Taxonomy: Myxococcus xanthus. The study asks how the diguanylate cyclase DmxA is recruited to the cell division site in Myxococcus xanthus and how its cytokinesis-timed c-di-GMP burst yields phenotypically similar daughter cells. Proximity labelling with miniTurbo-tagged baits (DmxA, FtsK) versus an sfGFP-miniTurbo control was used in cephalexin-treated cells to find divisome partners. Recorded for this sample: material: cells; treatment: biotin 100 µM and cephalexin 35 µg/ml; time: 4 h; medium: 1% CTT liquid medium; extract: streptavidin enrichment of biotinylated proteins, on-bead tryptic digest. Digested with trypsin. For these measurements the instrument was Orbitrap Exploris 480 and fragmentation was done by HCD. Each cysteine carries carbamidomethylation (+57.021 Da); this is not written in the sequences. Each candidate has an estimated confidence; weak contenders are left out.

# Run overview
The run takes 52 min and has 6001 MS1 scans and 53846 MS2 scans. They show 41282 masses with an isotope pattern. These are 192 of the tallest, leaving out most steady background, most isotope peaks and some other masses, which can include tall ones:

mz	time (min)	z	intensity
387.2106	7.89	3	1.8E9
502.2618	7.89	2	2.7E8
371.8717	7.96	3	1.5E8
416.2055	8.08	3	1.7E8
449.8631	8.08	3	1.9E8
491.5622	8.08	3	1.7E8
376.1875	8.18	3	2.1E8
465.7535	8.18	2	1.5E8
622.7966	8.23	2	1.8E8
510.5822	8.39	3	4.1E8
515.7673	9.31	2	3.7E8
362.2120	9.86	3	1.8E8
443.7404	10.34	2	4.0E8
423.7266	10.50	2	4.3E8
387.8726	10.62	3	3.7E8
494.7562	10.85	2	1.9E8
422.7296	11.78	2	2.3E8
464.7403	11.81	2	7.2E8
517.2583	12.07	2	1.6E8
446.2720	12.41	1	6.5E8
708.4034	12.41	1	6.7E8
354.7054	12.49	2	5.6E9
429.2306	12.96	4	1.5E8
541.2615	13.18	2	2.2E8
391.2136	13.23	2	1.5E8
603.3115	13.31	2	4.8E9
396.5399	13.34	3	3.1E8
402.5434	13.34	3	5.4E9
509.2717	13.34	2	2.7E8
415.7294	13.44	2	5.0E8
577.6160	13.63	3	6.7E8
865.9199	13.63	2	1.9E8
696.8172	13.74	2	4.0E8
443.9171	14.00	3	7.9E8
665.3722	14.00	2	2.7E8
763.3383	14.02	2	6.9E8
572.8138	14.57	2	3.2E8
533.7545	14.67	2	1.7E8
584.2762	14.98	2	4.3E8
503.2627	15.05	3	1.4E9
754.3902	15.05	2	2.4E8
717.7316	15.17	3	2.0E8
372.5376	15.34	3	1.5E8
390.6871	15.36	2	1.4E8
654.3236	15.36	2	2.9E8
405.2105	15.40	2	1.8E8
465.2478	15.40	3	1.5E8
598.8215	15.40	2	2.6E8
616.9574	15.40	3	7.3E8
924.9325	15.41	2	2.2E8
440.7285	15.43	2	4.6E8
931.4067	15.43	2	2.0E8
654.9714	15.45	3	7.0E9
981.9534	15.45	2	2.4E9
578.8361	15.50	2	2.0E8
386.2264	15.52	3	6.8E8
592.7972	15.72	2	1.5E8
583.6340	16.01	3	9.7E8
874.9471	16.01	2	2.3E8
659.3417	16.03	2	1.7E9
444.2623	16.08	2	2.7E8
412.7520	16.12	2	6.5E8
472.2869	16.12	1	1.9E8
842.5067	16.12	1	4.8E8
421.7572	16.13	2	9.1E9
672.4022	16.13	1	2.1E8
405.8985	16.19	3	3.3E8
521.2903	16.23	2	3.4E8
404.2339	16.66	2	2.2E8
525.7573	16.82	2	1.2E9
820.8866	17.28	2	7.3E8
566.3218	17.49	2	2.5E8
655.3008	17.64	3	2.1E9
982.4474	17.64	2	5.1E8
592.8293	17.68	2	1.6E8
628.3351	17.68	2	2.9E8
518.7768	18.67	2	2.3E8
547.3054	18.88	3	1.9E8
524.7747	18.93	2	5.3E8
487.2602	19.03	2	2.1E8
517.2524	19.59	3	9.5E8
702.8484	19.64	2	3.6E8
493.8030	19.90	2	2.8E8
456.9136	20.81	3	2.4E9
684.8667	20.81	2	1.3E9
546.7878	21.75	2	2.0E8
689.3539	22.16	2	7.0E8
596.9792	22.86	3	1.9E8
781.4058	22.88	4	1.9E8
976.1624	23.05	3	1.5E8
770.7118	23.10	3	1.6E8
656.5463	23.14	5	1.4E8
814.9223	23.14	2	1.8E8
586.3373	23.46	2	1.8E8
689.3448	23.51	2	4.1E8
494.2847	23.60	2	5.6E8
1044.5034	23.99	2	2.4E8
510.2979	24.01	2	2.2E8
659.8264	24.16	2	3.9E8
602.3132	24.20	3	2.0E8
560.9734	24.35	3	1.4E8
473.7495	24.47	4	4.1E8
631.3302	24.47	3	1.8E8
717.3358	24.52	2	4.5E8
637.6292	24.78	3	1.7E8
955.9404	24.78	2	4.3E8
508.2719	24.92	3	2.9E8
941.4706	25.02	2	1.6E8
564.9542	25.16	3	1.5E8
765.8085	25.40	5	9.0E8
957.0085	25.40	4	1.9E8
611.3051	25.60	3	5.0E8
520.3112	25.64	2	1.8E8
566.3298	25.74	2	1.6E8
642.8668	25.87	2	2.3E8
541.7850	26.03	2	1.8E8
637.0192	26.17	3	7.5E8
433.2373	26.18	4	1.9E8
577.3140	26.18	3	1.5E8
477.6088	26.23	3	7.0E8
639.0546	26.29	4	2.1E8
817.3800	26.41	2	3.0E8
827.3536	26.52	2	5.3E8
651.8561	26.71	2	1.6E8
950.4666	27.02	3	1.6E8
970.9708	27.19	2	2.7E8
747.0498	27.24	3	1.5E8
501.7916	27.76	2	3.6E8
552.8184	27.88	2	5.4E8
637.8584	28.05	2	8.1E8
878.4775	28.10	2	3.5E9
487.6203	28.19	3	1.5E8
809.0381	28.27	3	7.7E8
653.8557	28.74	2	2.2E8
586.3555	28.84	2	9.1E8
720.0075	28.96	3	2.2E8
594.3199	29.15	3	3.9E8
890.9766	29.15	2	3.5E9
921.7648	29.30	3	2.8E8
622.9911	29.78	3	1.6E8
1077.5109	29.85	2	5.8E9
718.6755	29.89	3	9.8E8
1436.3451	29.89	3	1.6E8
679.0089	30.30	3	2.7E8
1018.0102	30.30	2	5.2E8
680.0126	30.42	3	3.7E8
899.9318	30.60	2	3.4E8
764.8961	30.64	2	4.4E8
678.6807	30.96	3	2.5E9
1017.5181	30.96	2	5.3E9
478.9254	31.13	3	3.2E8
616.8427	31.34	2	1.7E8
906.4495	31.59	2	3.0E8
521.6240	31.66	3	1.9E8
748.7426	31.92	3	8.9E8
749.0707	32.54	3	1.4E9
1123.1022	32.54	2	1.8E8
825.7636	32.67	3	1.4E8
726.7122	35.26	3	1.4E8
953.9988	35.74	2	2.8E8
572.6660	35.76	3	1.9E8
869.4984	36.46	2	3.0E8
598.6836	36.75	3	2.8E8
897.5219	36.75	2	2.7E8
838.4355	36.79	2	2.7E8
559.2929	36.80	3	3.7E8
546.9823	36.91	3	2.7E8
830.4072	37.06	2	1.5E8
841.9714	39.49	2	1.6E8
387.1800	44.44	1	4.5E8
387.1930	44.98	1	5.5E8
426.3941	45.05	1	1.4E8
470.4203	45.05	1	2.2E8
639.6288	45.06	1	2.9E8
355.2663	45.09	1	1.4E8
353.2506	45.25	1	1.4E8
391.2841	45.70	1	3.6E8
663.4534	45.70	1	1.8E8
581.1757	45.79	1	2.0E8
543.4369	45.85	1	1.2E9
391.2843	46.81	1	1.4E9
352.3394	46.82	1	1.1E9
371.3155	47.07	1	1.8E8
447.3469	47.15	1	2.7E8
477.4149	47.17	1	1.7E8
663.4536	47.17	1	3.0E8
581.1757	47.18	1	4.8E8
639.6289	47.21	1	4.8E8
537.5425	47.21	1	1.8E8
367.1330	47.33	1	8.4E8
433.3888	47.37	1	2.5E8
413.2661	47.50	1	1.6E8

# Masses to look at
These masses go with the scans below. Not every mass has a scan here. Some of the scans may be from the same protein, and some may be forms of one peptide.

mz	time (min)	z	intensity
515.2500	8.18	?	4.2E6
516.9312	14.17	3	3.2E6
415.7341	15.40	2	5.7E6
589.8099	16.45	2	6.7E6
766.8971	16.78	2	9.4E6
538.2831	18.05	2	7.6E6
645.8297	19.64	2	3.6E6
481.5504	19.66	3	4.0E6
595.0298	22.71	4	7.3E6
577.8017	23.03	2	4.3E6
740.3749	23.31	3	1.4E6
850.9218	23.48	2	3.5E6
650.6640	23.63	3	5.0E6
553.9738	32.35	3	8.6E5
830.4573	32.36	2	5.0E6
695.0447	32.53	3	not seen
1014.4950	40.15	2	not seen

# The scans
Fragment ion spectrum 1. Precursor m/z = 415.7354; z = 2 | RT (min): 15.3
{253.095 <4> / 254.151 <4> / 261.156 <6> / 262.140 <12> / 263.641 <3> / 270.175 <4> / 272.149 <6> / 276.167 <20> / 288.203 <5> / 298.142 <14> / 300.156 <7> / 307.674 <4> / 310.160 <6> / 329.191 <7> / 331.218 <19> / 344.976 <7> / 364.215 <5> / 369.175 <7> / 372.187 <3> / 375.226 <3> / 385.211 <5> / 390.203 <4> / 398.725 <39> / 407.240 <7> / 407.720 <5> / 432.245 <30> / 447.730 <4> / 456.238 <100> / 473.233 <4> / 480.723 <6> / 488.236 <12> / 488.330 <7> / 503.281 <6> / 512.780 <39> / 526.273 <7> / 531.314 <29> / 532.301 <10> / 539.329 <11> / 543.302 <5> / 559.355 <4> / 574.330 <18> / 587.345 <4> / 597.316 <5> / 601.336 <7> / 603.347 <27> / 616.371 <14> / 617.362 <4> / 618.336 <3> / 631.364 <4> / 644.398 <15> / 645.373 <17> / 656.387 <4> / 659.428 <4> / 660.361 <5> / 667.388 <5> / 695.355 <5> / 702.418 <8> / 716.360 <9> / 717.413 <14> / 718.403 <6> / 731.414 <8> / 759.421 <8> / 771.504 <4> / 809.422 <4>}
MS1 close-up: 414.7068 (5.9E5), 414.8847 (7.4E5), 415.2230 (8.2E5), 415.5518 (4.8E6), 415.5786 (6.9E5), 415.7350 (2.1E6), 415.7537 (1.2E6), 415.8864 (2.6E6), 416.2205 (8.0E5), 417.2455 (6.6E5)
Marked peaks:
  262.140 y2+ +DK
  375.226 y3+ +L
  432.245 y4+ +G
  531.314 y5+ +V
  644.398 y6+ +I
  759.421 y7+ +D
  300.156 b3+ +ADI
  456.238 b5+ +VG
  385.211 internal-DIVG
Possible sequences:
1. ADIVGLDK, probability 0.99

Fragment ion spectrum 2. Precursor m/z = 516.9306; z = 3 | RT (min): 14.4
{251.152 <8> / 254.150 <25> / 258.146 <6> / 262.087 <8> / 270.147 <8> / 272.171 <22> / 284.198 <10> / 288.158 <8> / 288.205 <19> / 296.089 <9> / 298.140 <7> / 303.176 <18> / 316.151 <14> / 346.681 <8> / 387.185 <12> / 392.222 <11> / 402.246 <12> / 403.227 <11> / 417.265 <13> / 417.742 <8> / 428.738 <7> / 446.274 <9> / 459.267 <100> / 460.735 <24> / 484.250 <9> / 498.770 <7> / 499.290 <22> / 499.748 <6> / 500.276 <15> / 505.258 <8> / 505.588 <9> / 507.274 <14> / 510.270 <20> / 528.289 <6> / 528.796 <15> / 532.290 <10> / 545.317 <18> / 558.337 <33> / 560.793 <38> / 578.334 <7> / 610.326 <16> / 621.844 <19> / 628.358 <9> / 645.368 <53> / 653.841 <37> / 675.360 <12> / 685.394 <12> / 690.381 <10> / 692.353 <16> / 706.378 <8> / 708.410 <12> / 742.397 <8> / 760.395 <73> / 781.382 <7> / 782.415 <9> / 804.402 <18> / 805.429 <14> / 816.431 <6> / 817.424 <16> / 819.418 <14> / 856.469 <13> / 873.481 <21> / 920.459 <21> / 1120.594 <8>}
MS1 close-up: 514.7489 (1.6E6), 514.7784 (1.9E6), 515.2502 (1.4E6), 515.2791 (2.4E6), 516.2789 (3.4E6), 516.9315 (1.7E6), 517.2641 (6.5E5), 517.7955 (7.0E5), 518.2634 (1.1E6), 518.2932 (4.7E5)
Marked peaks:
  417.265 y4+
  545.317 y5+ +Q
  692.353 y6+ +M[Oxidation]
  346.681 y6++
  805.429 y7+ +I
  403.227 y7++
  920.459 y8+ +D
  460.735 y8++
  510.270 y9++ +V
  1120.594 y10+ +T
  560.793 y10++
  610.326 y11++ +V
  653.841 y12++ +S
  528.289 y5-NH3+
  628.358 y6-CH4SO+
  856.469 y8-CH4SO+
  428.738 y8-CH4SO++
  528.796 y10-CH4SO++
  621.844 y12-CH4SO++
  270.147 internal-SVT-H2O
  288.158 internal-SVT
  298.140 internal-TVD-H2O
  316.151 internal-TVD
Possible sequences:
1. NQSVTVDIM[Oxidation]QGGRK, probability 0.99
Another precursor seems to contribute: GTLDSVGVAGR, charge 2, m/z 516.28; its peaks: y3+ 303.176, y4+ 402.246, y5+ 459.267, y6+ 558.337, y7+ 645.368, y8+ 760.395, y9+ 873.481

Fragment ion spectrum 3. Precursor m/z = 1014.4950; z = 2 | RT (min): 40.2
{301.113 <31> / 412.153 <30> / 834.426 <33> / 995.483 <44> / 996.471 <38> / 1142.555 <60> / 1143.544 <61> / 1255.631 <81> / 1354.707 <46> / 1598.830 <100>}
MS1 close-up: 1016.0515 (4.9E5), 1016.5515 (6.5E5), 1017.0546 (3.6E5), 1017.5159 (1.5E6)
Marked peaks:
  995.483 y9+
  1142.555 y10+ +F
  1255.631 y11+ +L
  1354.707 y12+ +V
  1598.830 y14+ +PF
  301.113 b4+
  412.153 b5-NH3+
Possible sequences:
1. AGGDQPFVLFDEAGTFLSR as its M+1 isotope, probability 0.85

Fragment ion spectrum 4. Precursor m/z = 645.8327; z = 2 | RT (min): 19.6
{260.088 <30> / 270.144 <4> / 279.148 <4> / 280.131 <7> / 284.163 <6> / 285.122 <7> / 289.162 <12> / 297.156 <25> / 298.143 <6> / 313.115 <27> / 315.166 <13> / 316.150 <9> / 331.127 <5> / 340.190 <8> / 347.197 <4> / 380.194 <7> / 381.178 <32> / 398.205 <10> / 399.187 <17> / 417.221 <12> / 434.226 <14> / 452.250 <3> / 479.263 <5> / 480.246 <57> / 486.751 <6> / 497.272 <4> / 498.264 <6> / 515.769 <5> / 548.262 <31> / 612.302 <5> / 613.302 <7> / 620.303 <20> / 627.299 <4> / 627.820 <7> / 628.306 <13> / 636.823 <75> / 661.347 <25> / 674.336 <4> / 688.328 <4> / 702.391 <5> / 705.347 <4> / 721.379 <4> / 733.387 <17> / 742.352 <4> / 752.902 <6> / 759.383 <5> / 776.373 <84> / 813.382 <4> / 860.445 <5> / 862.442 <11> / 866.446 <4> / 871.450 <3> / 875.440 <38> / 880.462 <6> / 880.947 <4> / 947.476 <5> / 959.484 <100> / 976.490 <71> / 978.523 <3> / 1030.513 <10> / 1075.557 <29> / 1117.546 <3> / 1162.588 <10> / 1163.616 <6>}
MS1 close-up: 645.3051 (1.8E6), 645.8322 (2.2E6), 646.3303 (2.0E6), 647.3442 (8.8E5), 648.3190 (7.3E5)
Marked peaks:
  289.162 y3+ +GGR
  417.221 y4+ +Q
  548.262 y5+ +M
  661.347 y6+ +I
  776.373 y7+ +D
  875.440 y8+ +V
  976.490 y9+ +T
  1075.557 y10+ +V
  1162.588 y11+ +S
  315.166 b3+ +QSV
  297.156 b3-H2O+
  298.143 b3-NH3+
  398.205 b4-H2O+
  399.187 b4-NH3+
  497.272 b5-H2O+
  612.302 b6-H2O+
  636.823 precursor-H2O++
  316.150 internal-TVD
Possible sequences:
1. QSVTVDIMQGGR, probability 0.90

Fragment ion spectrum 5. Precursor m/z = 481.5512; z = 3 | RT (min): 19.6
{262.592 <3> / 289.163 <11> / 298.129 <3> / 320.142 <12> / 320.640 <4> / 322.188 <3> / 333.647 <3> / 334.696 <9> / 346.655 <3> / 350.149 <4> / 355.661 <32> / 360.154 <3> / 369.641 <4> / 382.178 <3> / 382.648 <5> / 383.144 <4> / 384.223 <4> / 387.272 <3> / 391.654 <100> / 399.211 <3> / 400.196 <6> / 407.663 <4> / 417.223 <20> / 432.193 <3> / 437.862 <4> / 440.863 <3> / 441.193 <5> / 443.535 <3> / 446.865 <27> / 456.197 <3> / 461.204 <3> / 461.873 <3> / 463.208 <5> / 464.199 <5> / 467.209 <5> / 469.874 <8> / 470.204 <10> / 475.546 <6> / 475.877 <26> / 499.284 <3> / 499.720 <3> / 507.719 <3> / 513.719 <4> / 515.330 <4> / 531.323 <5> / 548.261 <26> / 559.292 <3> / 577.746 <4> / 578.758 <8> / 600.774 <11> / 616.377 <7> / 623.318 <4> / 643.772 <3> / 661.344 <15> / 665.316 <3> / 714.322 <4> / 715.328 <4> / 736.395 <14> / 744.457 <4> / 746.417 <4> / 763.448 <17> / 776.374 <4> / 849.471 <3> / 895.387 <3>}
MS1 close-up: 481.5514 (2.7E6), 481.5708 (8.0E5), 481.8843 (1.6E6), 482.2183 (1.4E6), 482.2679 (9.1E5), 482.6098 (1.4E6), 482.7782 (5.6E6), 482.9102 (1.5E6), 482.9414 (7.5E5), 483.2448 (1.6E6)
Compared with scan 4, this peptide measures about 151.98 Da heavier. The two peak together, so the shorter may have broken off the longer in the ion source. Recurring here: that scan's y3+, y4+, y5+ and y6+.
Marked peaks:
  289.163 y3+ +GGR
  417.223 y4+ +Q
  548.261 y5+ +M
  661.344 y6+ +I
  407.663 y7++ +D[Cation:Ca]
  507.719 y9++ +TV
  600.774 y11++ +SV
  443.535 y12+++ +Q
  895.387 b8+
  399.211 y4-H2O+
  400.196 y4-NH3+
  475.546 precursor-H2O+++
  475.877 precursor-NH3+++
Possible sequences:
1. NQSVTVDIMQGGR with a calcium ion in place of two protons (+37.947 Da); the site is not settled, probability 0.90

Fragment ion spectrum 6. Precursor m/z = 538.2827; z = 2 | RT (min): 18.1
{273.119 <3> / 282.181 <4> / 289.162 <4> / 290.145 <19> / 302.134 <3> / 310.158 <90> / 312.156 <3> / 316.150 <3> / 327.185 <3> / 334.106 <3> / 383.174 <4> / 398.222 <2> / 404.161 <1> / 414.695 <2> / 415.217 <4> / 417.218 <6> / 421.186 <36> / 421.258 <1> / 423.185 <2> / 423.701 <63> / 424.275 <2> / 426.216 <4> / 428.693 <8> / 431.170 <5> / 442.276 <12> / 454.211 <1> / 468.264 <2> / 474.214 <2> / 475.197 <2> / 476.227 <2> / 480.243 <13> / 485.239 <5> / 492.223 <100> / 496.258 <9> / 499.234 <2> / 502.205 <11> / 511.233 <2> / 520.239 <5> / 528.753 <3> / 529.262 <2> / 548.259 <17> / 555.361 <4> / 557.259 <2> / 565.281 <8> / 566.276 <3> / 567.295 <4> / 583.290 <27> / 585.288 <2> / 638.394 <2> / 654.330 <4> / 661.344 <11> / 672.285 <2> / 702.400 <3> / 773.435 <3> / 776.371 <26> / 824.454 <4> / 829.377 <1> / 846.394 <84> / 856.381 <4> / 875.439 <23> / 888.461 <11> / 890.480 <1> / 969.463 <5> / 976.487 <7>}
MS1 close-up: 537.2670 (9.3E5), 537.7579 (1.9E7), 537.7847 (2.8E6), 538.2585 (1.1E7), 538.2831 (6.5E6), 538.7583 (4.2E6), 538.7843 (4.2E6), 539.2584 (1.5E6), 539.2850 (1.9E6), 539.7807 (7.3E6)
Against scan 4, this peptide measures about 215.10 Da lighter. The peaks in common include scan 4's y3+, y4+, y5+, y6+, y7+, y8+ and y9+.
Marked peaks:
  289.162 y3+ +GGR
  417.218 y4+ +Q
  548.259 y5+ +M
  661.344 y6+ +I
  776.371 y7+ +D
  875.439 y8+ +V
  976.487 y9+ +T
  415.217 b4+
  282.181 b3-H2O+
Possible sequences:
1. VTVDIMQGGR, probability 0.99

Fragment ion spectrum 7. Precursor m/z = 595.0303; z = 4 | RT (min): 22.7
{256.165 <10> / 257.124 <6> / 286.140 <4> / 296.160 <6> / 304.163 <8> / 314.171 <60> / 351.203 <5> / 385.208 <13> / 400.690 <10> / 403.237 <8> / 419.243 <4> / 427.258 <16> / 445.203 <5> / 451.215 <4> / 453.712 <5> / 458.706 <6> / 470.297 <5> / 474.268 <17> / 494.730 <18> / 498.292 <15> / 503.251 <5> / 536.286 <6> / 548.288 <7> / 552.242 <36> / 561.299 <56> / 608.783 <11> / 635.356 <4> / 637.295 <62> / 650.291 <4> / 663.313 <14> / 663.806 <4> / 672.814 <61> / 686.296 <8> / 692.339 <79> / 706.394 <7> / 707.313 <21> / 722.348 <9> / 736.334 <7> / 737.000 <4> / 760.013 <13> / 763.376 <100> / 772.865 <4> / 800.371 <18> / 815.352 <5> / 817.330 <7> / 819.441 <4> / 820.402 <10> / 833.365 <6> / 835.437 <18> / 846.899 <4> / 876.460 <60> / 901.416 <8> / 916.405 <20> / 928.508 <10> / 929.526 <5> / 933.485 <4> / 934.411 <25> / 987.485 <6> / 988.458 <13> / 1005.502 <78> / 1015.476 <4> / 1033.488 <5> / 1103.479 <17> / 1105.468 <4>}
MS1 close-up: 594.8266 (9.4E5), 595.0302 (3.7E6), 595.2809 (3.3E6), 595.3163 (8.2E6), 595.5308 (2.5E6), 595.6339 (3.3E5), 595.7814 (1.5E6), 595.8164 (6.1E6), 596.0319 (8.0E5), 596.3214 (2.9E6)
Marked peaks:
  419.243 y3+ +MLR
  548.288 y4+ +E
  663.313 y5+ +D
  800.371 y6+ +H
  400.690 y6++
  901.416 y7+ +T
  451.215 y7++
  988.458 y8+ +S
  494.730 y8++
  1103.479 y9+ +D
  552.242 y9++
  608.783 y10++ +I
  637.295 y11++ +G
  672.814 y12++ +A
  722.348 y13++ +V
  772.865 y14++ +T
  736.334 y20+++
  760.013 y21+++ +A
  286.140 b3+ +VAD
  833.365 b8+
  934.411 b9+ +T
  1033.488 b10+ +V
  663.806 y12-H2O++
  815.352 b8-H2O+
  916.405 b9-H2O+
  1015.476 b10-H2O+
Possible sequences:
1. VADTMESVTVAGIDSTHDEMLR, probability 0.75

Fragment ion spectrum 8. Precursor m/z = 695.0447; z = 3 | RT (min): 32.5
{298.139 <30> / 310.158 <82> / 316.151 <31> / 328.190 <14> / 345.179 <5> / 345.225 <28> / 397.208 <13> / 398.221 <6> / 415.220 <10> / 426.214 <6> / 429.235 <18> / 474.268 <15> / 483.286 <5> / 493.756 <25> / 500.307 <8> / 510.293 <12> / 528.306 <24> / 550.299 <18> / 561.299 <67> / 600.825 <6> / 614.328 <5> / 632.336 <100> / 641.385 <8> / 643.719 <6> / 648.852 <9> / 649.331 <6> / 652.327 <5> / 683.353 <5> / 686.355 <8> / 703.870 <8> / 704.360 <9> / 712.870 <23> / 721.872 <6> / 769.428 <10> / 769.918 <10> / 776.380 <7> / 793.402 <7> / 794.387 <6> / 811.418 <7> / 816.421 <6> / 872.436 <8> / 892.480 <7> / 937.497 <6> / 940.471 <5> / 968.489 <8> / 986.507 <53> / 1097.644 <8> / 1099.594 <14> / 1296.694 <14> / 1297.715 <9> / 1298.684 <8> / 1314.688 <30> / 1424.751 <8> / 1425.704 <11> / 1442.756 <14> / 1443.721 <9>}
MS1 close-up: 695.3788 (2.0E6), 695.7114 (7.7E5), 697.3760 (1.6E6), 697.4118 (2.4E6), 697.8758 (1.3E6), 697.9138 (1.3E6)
Marked peaks:
  345.225 y3+ +LGR
  474.268 y4+ +E
  561.299 y5+ +S
  632.336 y6+ +A
  986.507 y7+ +K[Biotin]
  493.756 y7++
  1099.594 y8+ +L
  550.299 y8++
  600.825 y9++ +T
  1314.688 y11+ +GG
  1442.756 y12+ +Q
  721.872 y12++
  328.190 b3+ +LVD
  415.220 b4+ +S
  528.306 b5+ +L
  641.385 b6+ +I
  614.328 y6-H2O+
  968.489 y7-H2O+
  649.331 y11-NH3++
  1424.751 y12-H2O+
  1425.704 y12-NH3+
  712.870 y12-H2O++
  397.208 b4-H2O+
  510.293 b5-H2O+
  500.307 a5+
  298.139 internal-DSL-H2O
  316.151 internal-DSL
  398.221 internal-K[Biotin]A-CO
  426.214 internal-K[Biotin]A
  429.235 internal-DSLI
Possible sequences:
1. LVDSLIQGGTLK[Biotin]ASELGR, probability 0.90

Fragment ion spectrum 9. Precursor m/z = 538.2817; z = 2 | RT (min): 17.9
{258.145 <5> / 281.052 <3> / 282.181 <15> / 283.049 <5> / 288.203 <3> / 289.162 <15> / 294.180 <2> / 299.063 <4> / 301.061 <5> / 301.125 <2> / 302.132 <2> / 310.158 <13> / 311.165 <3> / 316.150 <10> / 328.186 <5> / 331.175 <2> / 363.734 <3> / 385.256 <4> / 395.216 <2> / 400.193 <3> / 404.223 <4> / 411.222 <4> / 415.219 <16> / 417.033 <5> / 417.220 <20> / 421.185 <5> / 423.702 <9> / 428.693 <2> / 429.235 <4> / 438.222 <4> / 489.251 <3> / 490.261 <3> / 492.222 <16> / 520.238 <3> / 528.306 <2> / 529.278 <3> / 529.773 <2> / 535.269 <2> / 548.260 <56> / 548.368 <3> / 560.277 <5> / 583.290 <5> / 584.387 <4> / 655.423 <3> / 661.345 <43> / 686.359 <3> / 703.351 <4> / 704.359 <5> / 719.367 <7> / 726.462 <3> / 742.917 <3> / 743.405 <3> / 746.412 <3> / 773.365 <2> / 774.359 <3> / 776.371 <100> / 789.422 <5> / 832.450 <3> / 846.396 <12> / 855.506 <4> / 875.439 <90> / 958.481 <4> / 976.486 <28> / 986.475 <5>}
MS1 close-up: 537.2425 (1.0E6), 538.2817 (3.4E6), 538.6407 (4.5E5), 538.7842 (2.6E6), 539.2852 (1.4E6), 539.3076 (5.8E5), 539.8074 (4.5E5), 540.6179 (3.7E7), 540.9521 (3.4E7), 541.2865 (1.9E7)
The same precursor as scan 6 and at about the same time. Recurring here: that scan's b4+, y3+, y4+, y5+, y6+, y7+, y8+ and y9+.
Marked peaks:
  289.162 y3+ +GGR
  417.220 y4+ +Q
  548.260 y5+ +M
  661.345 y6+ +I
  331.175 y6++
  776.371 y7+ +D
  875.439 y8+ +V
  438.222 y8++
  976.486 y9+ +T
  415.219 b4+
  528.306 b5+ +I
  400.193 y4-NH3+
  958.481 y9-H2O+
  282.181 b3-H2O+
  529.278 precursor-H2O++
  529.773 precursor-NH3++
  316.150 internal-TVD
  328.186 internal-VDI
  429.235 internal-TVDI
Possible sequences:
1. VTVDIMQGGR, probability 0.99

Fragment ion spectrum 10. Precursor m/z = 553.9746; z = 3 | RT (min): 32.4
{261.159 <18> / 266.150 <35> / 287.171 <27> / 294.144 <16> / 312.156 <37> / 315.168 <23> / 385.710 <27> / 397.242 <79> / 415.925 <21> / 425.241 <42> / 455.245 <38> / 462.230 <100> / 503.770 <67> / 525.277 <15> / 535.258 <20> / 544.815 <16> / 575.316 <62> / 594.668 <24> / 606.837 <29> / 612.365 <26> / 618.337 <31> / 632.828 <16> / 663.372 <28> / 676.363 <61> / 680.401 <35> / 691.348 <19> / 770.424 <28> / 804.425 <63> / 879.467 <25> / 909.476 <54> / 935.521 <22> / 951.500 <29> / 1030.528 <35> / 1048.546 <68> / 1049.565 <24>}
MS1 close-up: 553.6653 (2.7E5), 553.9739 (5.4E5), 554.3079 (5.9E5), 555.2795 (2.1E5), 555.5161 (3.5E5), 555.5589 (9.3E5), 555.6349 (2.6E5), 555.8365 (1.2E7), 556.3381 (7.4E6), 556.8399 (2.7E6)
Marked peaks:
  462.230 y4+
  575.316 y5+ +L
  676.363 y6+ +T
  804.425 y8+ +GA
  951.500 y9+ +F
  1048.546 y10+ +P
  612.365 b7+
  1030.528 y10-H2O+
  315.168 internal-LSGG
Possible sequences:
1. ALSGGILPFGATLASER, probability 0.90

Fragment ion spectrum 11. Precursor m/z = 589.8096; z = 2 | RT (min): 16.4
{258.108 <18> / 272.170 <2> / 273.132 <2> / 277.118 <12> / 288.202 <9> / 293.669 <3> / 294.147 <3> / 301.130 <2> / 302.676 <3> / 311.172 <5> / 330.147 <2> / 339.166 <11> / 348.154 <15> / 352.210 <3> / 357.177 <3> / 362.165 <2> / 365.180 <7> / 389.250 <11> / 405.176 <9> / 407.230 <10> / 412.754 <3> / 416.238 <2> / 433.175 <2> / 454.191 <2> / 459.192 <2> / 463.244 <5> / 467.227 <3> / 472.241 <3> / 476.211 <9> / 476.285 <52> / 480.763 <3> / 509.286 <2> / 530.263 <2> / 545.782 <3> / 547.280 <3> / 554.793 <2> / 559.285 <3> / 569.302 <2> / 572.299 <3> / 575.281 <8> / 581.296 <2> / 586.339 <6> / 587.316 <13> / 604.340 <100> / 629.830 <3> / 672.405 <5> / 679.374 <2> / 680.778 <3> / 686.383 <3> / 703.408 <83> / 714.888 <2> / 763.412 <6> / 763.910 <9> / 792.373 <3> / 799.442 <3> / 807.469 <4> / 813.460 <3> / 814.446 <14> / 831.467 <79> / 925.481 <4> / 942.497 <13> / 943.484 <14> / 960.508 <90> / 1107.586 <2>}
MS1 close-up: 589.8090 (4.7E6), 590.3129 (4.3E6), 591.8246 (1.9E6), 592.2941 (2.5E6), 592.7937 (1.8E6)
Marked peaks:
  288.202 y2+ +LR
  389.250 y3+ +T
  476.285 y4+ +S
  604.340 y5+ +Q
  302.676 y5++
  703.408 y6+ +V
  352.210 y6++
  831.467 y7+ +Q
  416.238 y7++
  960.508 y8+ +E
  480.763 y8++
  1107.586 y9+ +F
  348.154 b3+ +AFE
  476.211 b4+ +Q
  575.281 b5+ +V
  587.316 y5-NH3+
  293.669 y5-H2O++
  686.383 y6-NH3+
  813.460 y7-H2O+
  814.446 y7-NH3+
  407.230 y7-H2O++
  942.497 y8-H2O+
  943.484 y8-NH3+
  472.241 y8-NH3++
  545.782 y9-NH3++
  330.147 b3-H2O+
  581.296 precursor-NH3++
  258.108 internal-EQ
  277.118 internal-FE
  339.166 internal-EQV-H2O
  357.177 internal-EQV
  405.176 internal-FEQ
Possible sequences:
1. AFEQVQSTLR, probability 0.99

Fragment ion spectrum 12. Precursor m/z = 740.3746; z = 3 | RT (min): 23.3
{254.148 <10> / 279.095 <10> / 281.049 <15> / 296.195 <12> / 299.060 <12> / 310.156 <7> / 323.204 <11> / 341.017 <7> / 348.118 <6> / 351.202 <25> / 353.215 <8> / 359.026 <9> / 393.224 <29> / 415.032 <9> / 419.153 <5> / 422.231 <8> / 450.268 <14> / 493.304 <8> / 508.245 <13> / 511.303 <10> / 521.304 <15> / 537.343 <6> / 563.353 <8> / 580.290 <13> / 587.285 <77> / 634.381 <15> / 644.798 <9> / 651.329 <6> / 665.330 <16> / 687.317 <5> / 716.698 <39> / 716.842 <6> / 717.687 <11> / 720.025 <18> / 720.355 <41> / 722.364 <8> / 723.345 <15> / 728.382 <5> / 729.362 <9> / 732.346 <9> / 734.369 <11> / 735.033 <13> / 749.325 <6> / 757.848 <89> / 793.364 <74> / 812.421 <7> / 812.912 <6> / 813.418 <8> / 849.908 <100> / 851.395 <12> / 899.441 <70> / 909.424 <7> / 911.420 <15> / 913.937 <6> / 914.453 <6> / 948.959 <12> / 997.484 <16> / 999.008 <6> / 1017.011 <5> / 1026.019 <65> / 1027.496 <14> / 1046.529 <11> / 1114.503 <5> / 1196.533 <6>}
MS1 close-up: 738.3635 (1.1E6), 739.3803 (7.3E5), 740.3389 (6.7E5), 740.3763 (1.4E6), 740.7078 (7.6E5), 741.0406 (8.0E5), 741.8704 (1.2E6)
Marked peaks:
  393.224 y3+ +FAR
  508.245 y4+ +D
  587.285 y10++
  644.798 y11++ +D
  757.848 y13++ +PE
  793.364 y14++ +A
  849.908 y15++ +L
  899.441 y16++ +V
  948.959 y17++ +V
  997.484 y18++ +P
  1026.019 y19++ +G
  716.698 y20+++ +P
  521.304 b6+
  634.381 b7+ +L
  913.937 b18++
  749.325 y13-NH3++
  1017.011 y19-H2O++
  734.369 precursor-H2O+++
  254.148 internal-GPV
  296.195 internal-PVV
  351.202 internal-PGPV
  353.215 internal-GPVV
  450.268 internal-PGPVV
  563.353 internal-PGPVVL
Possible sequences:
1. APGPVVLAPEDAPERPDDFAR, probability 0.99

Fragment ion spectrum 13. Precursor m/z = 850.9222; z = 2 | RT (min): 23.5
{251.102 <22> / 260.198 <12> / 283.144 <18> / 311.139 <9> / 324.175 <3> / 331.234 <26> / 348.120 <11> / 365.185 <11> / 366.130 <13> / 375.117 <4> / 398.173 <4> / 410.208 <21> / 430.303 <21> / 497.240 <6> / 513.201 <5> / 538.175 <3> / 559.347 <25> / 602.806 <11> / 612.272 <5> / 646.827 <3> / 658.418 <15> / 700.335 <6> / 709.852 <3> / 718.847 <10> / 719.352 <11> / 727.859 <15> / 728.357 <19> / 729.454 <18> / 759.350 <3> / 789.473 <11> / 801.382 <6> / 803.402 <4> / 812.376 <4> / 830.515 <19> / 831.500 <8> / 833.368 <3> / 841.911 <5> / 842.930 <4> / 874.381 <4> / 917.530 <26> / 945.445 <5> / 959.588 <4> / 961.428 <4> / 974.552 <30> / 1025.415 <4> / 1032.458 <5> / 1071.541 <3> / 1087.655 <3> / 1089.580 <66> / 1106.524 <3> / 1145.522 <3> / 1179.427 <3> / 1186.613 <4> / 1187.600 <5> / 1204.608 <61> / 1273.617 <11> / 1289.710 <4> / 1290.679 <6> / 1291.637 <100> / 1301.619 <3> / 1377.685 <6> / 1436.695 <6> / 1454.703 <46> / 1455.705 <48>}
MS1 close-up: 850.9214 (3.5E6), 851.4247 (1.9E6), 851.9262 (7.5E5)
Marked peaks:
  260.198 y2+ +IK
  331.234 y3+ +A
  430.303 y4+ +V
  559.347 y5+ +E
  658.418 y6+ +V
  729.454 y7+ +A
  917.530 y9+ +ST
  974.552 y10+ +G
  1089.580 y11+ +N[Deamidated]
  1204.608 y12+ +D
  602.806 y12++
  1291.637 y13+ +S
  1454.703 y14+ +Y
  727.859 y14++
  801.382 y15++ +F
  410.208 b3+ +VFY
  497.240 b4+ +S
  612.272 b5+ +D
  1273.617 y13-H2O+
  1436.695 y14-H2O+
  718.847 y14-H2O++
  1025.415 b10-H2O+
  841.911 precursor-H2O++
  251.102 internal-YS
  283.144 internal-FY-CO
  311.139 internal-FY
  348.120 internal-YSD-H2O
  366.130 internal-YSD
  375.117 internal-SDN[Deamidated]G
  398.173 internal-FYS
  513.201 internal-FYSD
  719.352 y14-H2O++ isotope
  728.357 y14++ isotope
  1455.705 y14+ isotope
Possible sequences:
1. VFYSDN[Deamidated]GSTAVEVAIK, probability 0.99

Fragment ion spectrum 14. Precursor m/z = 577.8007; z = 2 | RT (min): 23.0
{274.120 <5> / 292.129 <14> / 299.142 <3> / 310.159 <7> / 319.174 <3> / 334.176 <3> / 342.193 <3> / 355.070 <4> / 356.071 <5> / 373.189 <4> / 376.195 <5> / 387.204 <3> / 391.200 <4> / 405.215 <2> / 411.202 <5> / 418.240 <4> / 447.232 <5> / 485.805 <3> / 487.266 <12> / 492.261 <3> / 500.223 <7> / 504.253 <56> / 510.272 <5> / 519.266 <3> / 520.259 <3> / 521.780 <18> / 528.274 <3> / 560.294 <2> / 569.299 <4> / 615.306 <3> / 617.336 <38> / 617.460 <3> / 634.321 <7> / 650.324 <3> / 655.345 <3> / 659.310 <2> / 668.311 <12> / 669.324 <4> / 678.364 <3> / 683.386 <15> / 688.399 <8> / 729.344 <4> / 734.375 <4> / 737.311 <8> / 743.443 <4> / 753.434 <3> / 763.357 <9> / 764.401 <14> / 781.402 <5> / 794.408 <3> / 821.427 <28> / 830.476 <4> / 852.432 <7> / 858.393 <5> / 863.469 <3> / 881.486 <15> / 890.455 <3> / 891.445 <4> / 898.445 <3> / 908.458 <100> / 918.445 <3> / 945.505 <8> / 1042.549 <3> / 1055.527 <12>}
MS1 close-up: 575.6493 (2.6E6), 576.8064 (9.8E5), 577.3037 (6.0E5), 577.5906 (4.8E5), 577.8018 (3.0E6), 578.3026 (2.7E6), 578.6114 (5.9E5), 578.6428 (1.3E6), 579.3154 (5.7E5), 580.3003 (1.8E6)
Marked peaks:
  376.195 y3+ +SNR
  447.232 y4+ +A
  504.253 y5+ +G
  617.336 y6+ +L
  764.401 y7+ +F
  821.427 y8+ +G
  908.458 y9+ +S
  1055.527 y10+ +F
  334.176 b3+ +VFS
  391.200 b4+ +G
  890.455 y9-H2O+
  519.266 y10-H2O++
  373.189 b4-H2O+
  520.259 b5-H2O+
  274.120 internal-FSG-H2O
  292.129 internal-FSG
  405.215 internal-SGFL
Possible sequences:
1. VFSGFLGASNR, probability 0.99

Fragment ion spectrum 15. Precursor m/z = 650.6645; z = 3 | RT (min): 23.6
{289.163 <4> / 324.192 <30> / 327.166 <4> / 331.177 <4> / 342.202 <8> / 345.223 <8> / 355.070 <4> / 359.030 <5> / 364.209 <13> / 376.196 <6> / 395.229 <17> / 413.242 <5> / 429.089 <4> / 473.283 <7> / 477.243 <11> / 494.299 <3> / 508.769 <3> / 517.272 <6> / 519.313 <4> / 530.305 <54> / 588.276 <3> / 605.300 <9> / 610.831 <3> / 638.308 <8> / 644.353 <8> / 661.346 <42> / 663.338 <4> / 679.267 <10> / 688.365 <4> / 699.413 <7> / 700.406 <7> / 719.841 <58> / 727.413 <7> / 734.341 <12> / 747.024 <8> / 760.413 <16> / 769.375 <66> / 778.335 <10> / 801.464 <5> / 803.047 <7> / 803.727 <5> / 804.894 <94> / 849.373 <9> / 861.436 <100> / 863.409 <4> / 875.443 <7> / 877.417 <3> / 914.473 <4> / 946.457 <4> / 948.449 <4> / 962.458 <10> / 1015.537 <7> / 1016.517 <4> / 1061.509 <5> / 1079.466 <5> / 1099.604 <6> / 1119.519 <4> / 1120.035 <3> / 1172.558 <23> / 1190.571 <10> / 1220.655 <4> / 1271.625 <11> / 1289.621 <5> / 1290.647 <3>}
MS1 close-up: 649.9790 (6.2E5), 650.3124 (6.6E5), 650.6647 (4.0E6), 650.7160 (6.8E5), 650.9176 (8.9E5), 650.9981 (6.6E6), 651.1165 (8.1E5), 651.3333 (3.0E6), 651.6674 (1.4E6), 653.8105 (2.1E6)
Marked peaks:
  345.223 y3+ +VAR
  473.283 y4+ +Q
  530.305 y5+ +G
  661.346 y6+ +M
  331.177 y6++
  760.413 y7+ +V
  875.443 y8+ +D
  1119.519 y10+ +DE
  638.308 y11++ +R
  719.841 y12++ +Y
  769.375 y13++ +V
  804.894 y14++ +A
  861.436 y15++ +L
  342.202 b3+ +EVL
  413.242 b4+ +A
  1190.571 b10+
  324.192 b3-H2O+
  395.229 b4-H2O+
  494.299 b5-H2O+
  1172.558 b10-H2O+
  1271.625 b11-H2O+
Possible sequences:
1. EVLAVYRDEDVMGQVAR, probability 0.99

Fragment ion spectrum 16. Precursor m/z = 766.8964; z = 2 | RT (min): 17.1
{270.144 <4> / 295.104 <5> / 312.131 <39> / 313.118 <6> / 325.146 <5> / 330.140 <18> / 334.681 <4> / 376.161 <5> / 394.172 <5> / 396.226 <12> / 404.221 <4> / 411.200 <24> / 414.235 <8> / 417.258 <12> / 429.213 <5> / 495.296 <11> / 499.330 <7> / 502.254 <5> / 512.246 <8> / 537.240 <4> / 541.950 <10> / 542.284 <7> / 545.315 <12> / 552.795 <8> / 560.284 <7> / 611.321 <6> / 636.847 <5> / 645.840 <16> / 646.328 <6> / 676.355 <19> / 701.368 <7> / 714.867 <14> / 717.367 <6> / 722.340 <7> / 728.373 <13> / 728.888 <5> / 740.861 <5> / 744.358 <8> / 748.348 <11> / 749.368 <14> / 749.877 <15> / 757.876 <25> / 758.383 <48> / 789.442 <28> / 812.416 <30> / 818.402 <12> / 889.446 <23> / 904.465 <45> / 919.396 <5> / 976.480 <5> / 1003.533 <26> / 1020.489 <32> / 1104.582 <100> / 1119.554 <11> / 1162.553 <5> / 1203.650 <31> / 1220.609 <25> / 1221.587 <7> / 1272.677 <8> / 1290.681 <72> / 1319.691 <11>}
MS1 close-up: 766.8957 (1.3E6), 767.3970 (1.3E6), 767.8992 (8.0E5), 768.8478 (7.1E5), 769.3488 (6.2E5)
Against scan 2, the neutral mass is about 15.99 Da lighter. Recurring here: that scan's y4+ and y5+. Shifted by that mass, divided by the ion's charge: that scan's y6+ to 676.355, y7+ to 789.442, y8+ to 904.465, y10+ to 1104.582, y10++ to 552.795.
Marked peaks:
  417.258 y4+
  545.315 y5+ +Q
  676.355 y6+ +M
  789.442 y7+ +I
  904.465 y8+ +D
  1003.533 y9+ +V
  1104.582 y10+ +T
  552.795 y10++
  1203.650 y11+ +V
  1290.681 y12+ +S
  645.840 y12++
  330.140 b3+ +NQS
  429.213 b4+ +V
  744.358 b7+ +TVD
  1272.677 y12-H2O+
  312.131 b3-H2O+
  411.200 b4-H2O+
  512.246 b5-H2O+
  758.383 precursor-NH3++
Possible sequences:
1. NQSVTVDIMQGGRK, probability 0.99

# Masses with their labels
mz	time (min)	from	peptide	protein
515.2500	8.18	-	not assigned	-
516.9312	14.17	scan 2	NQSVTVDIM[Oxidation]QGGRK	diguanylate cyclase (Q1D632)
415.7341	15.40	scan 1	ADIVGLDK	bioA
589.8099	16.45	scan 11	AFEQVQSTLR	bioA
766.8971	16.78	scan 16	NQSVTVDIMQGGRK	diguanylate cyclase (Q1D632)
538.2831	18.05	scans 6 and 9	VTVDIMQGGR	diguanylate cyclase (Q1D632)
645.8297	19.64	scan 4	QSVTVDIMQGGR	diguanylate cyclase (Q1D632)
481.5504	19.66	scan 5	NQSVTVDIMQGGR with a calcium ion in place of two protons (+37.947 Da) (unlocalised)	diguanylate cyclase (Q1D632)
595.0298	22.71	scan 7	VADTMESVTVAGIDSTHDEMLR (uncertain)	-
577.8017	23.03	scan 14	VFSGFLGASNR	bioA
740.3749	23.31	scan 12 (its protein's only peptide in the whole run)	APGPVVLAPEDAPERPDDFAR	DUF4340 domain-containing protein (A0A7Y4IJ95) (rests on one peptide)
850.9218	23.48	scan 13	VFYSDN[Deamidated]GSTAVEVAIK	bioA
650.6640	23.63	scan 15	EVLAVYRDEDVMGQVAR	bioA
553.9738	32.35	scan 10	ALSGGILPFGATLASER	bioA
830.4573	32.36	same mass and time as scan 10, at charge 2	ALSGGILPFGATLASER	bioA
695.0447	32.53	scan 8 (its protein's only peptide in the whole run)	LVDSLIQGGTLK[Biotin]ASELGR	FtsH ternary system domain-containing protein (A0AAE6FZ37) (rests on one peptide)
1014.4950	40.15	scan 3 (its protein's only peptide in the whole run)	AGGDQPFVLFDEAGTFLSR as its M+1 isotope	Lipoprotein (Q1D7R7) (rests on one peptide)

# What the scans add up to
- Scans 1, 10, 11, 13, 14 and 15: 6 peptides of Adenosylmethionine-8-amino-7-oxononanoate aminotransferase (bioA, Q1DFH5). These scans cover residues 4-11, 120-135, 201-210, 286-313 and 333-349 of its 443 residues.
- Scans 2, 4, 5, 6, 9 and 16: 4 peptides of diguanylate cyclase (MXAN_3705, Q1D632). These scans cover residues 689-702 of its 710 residues.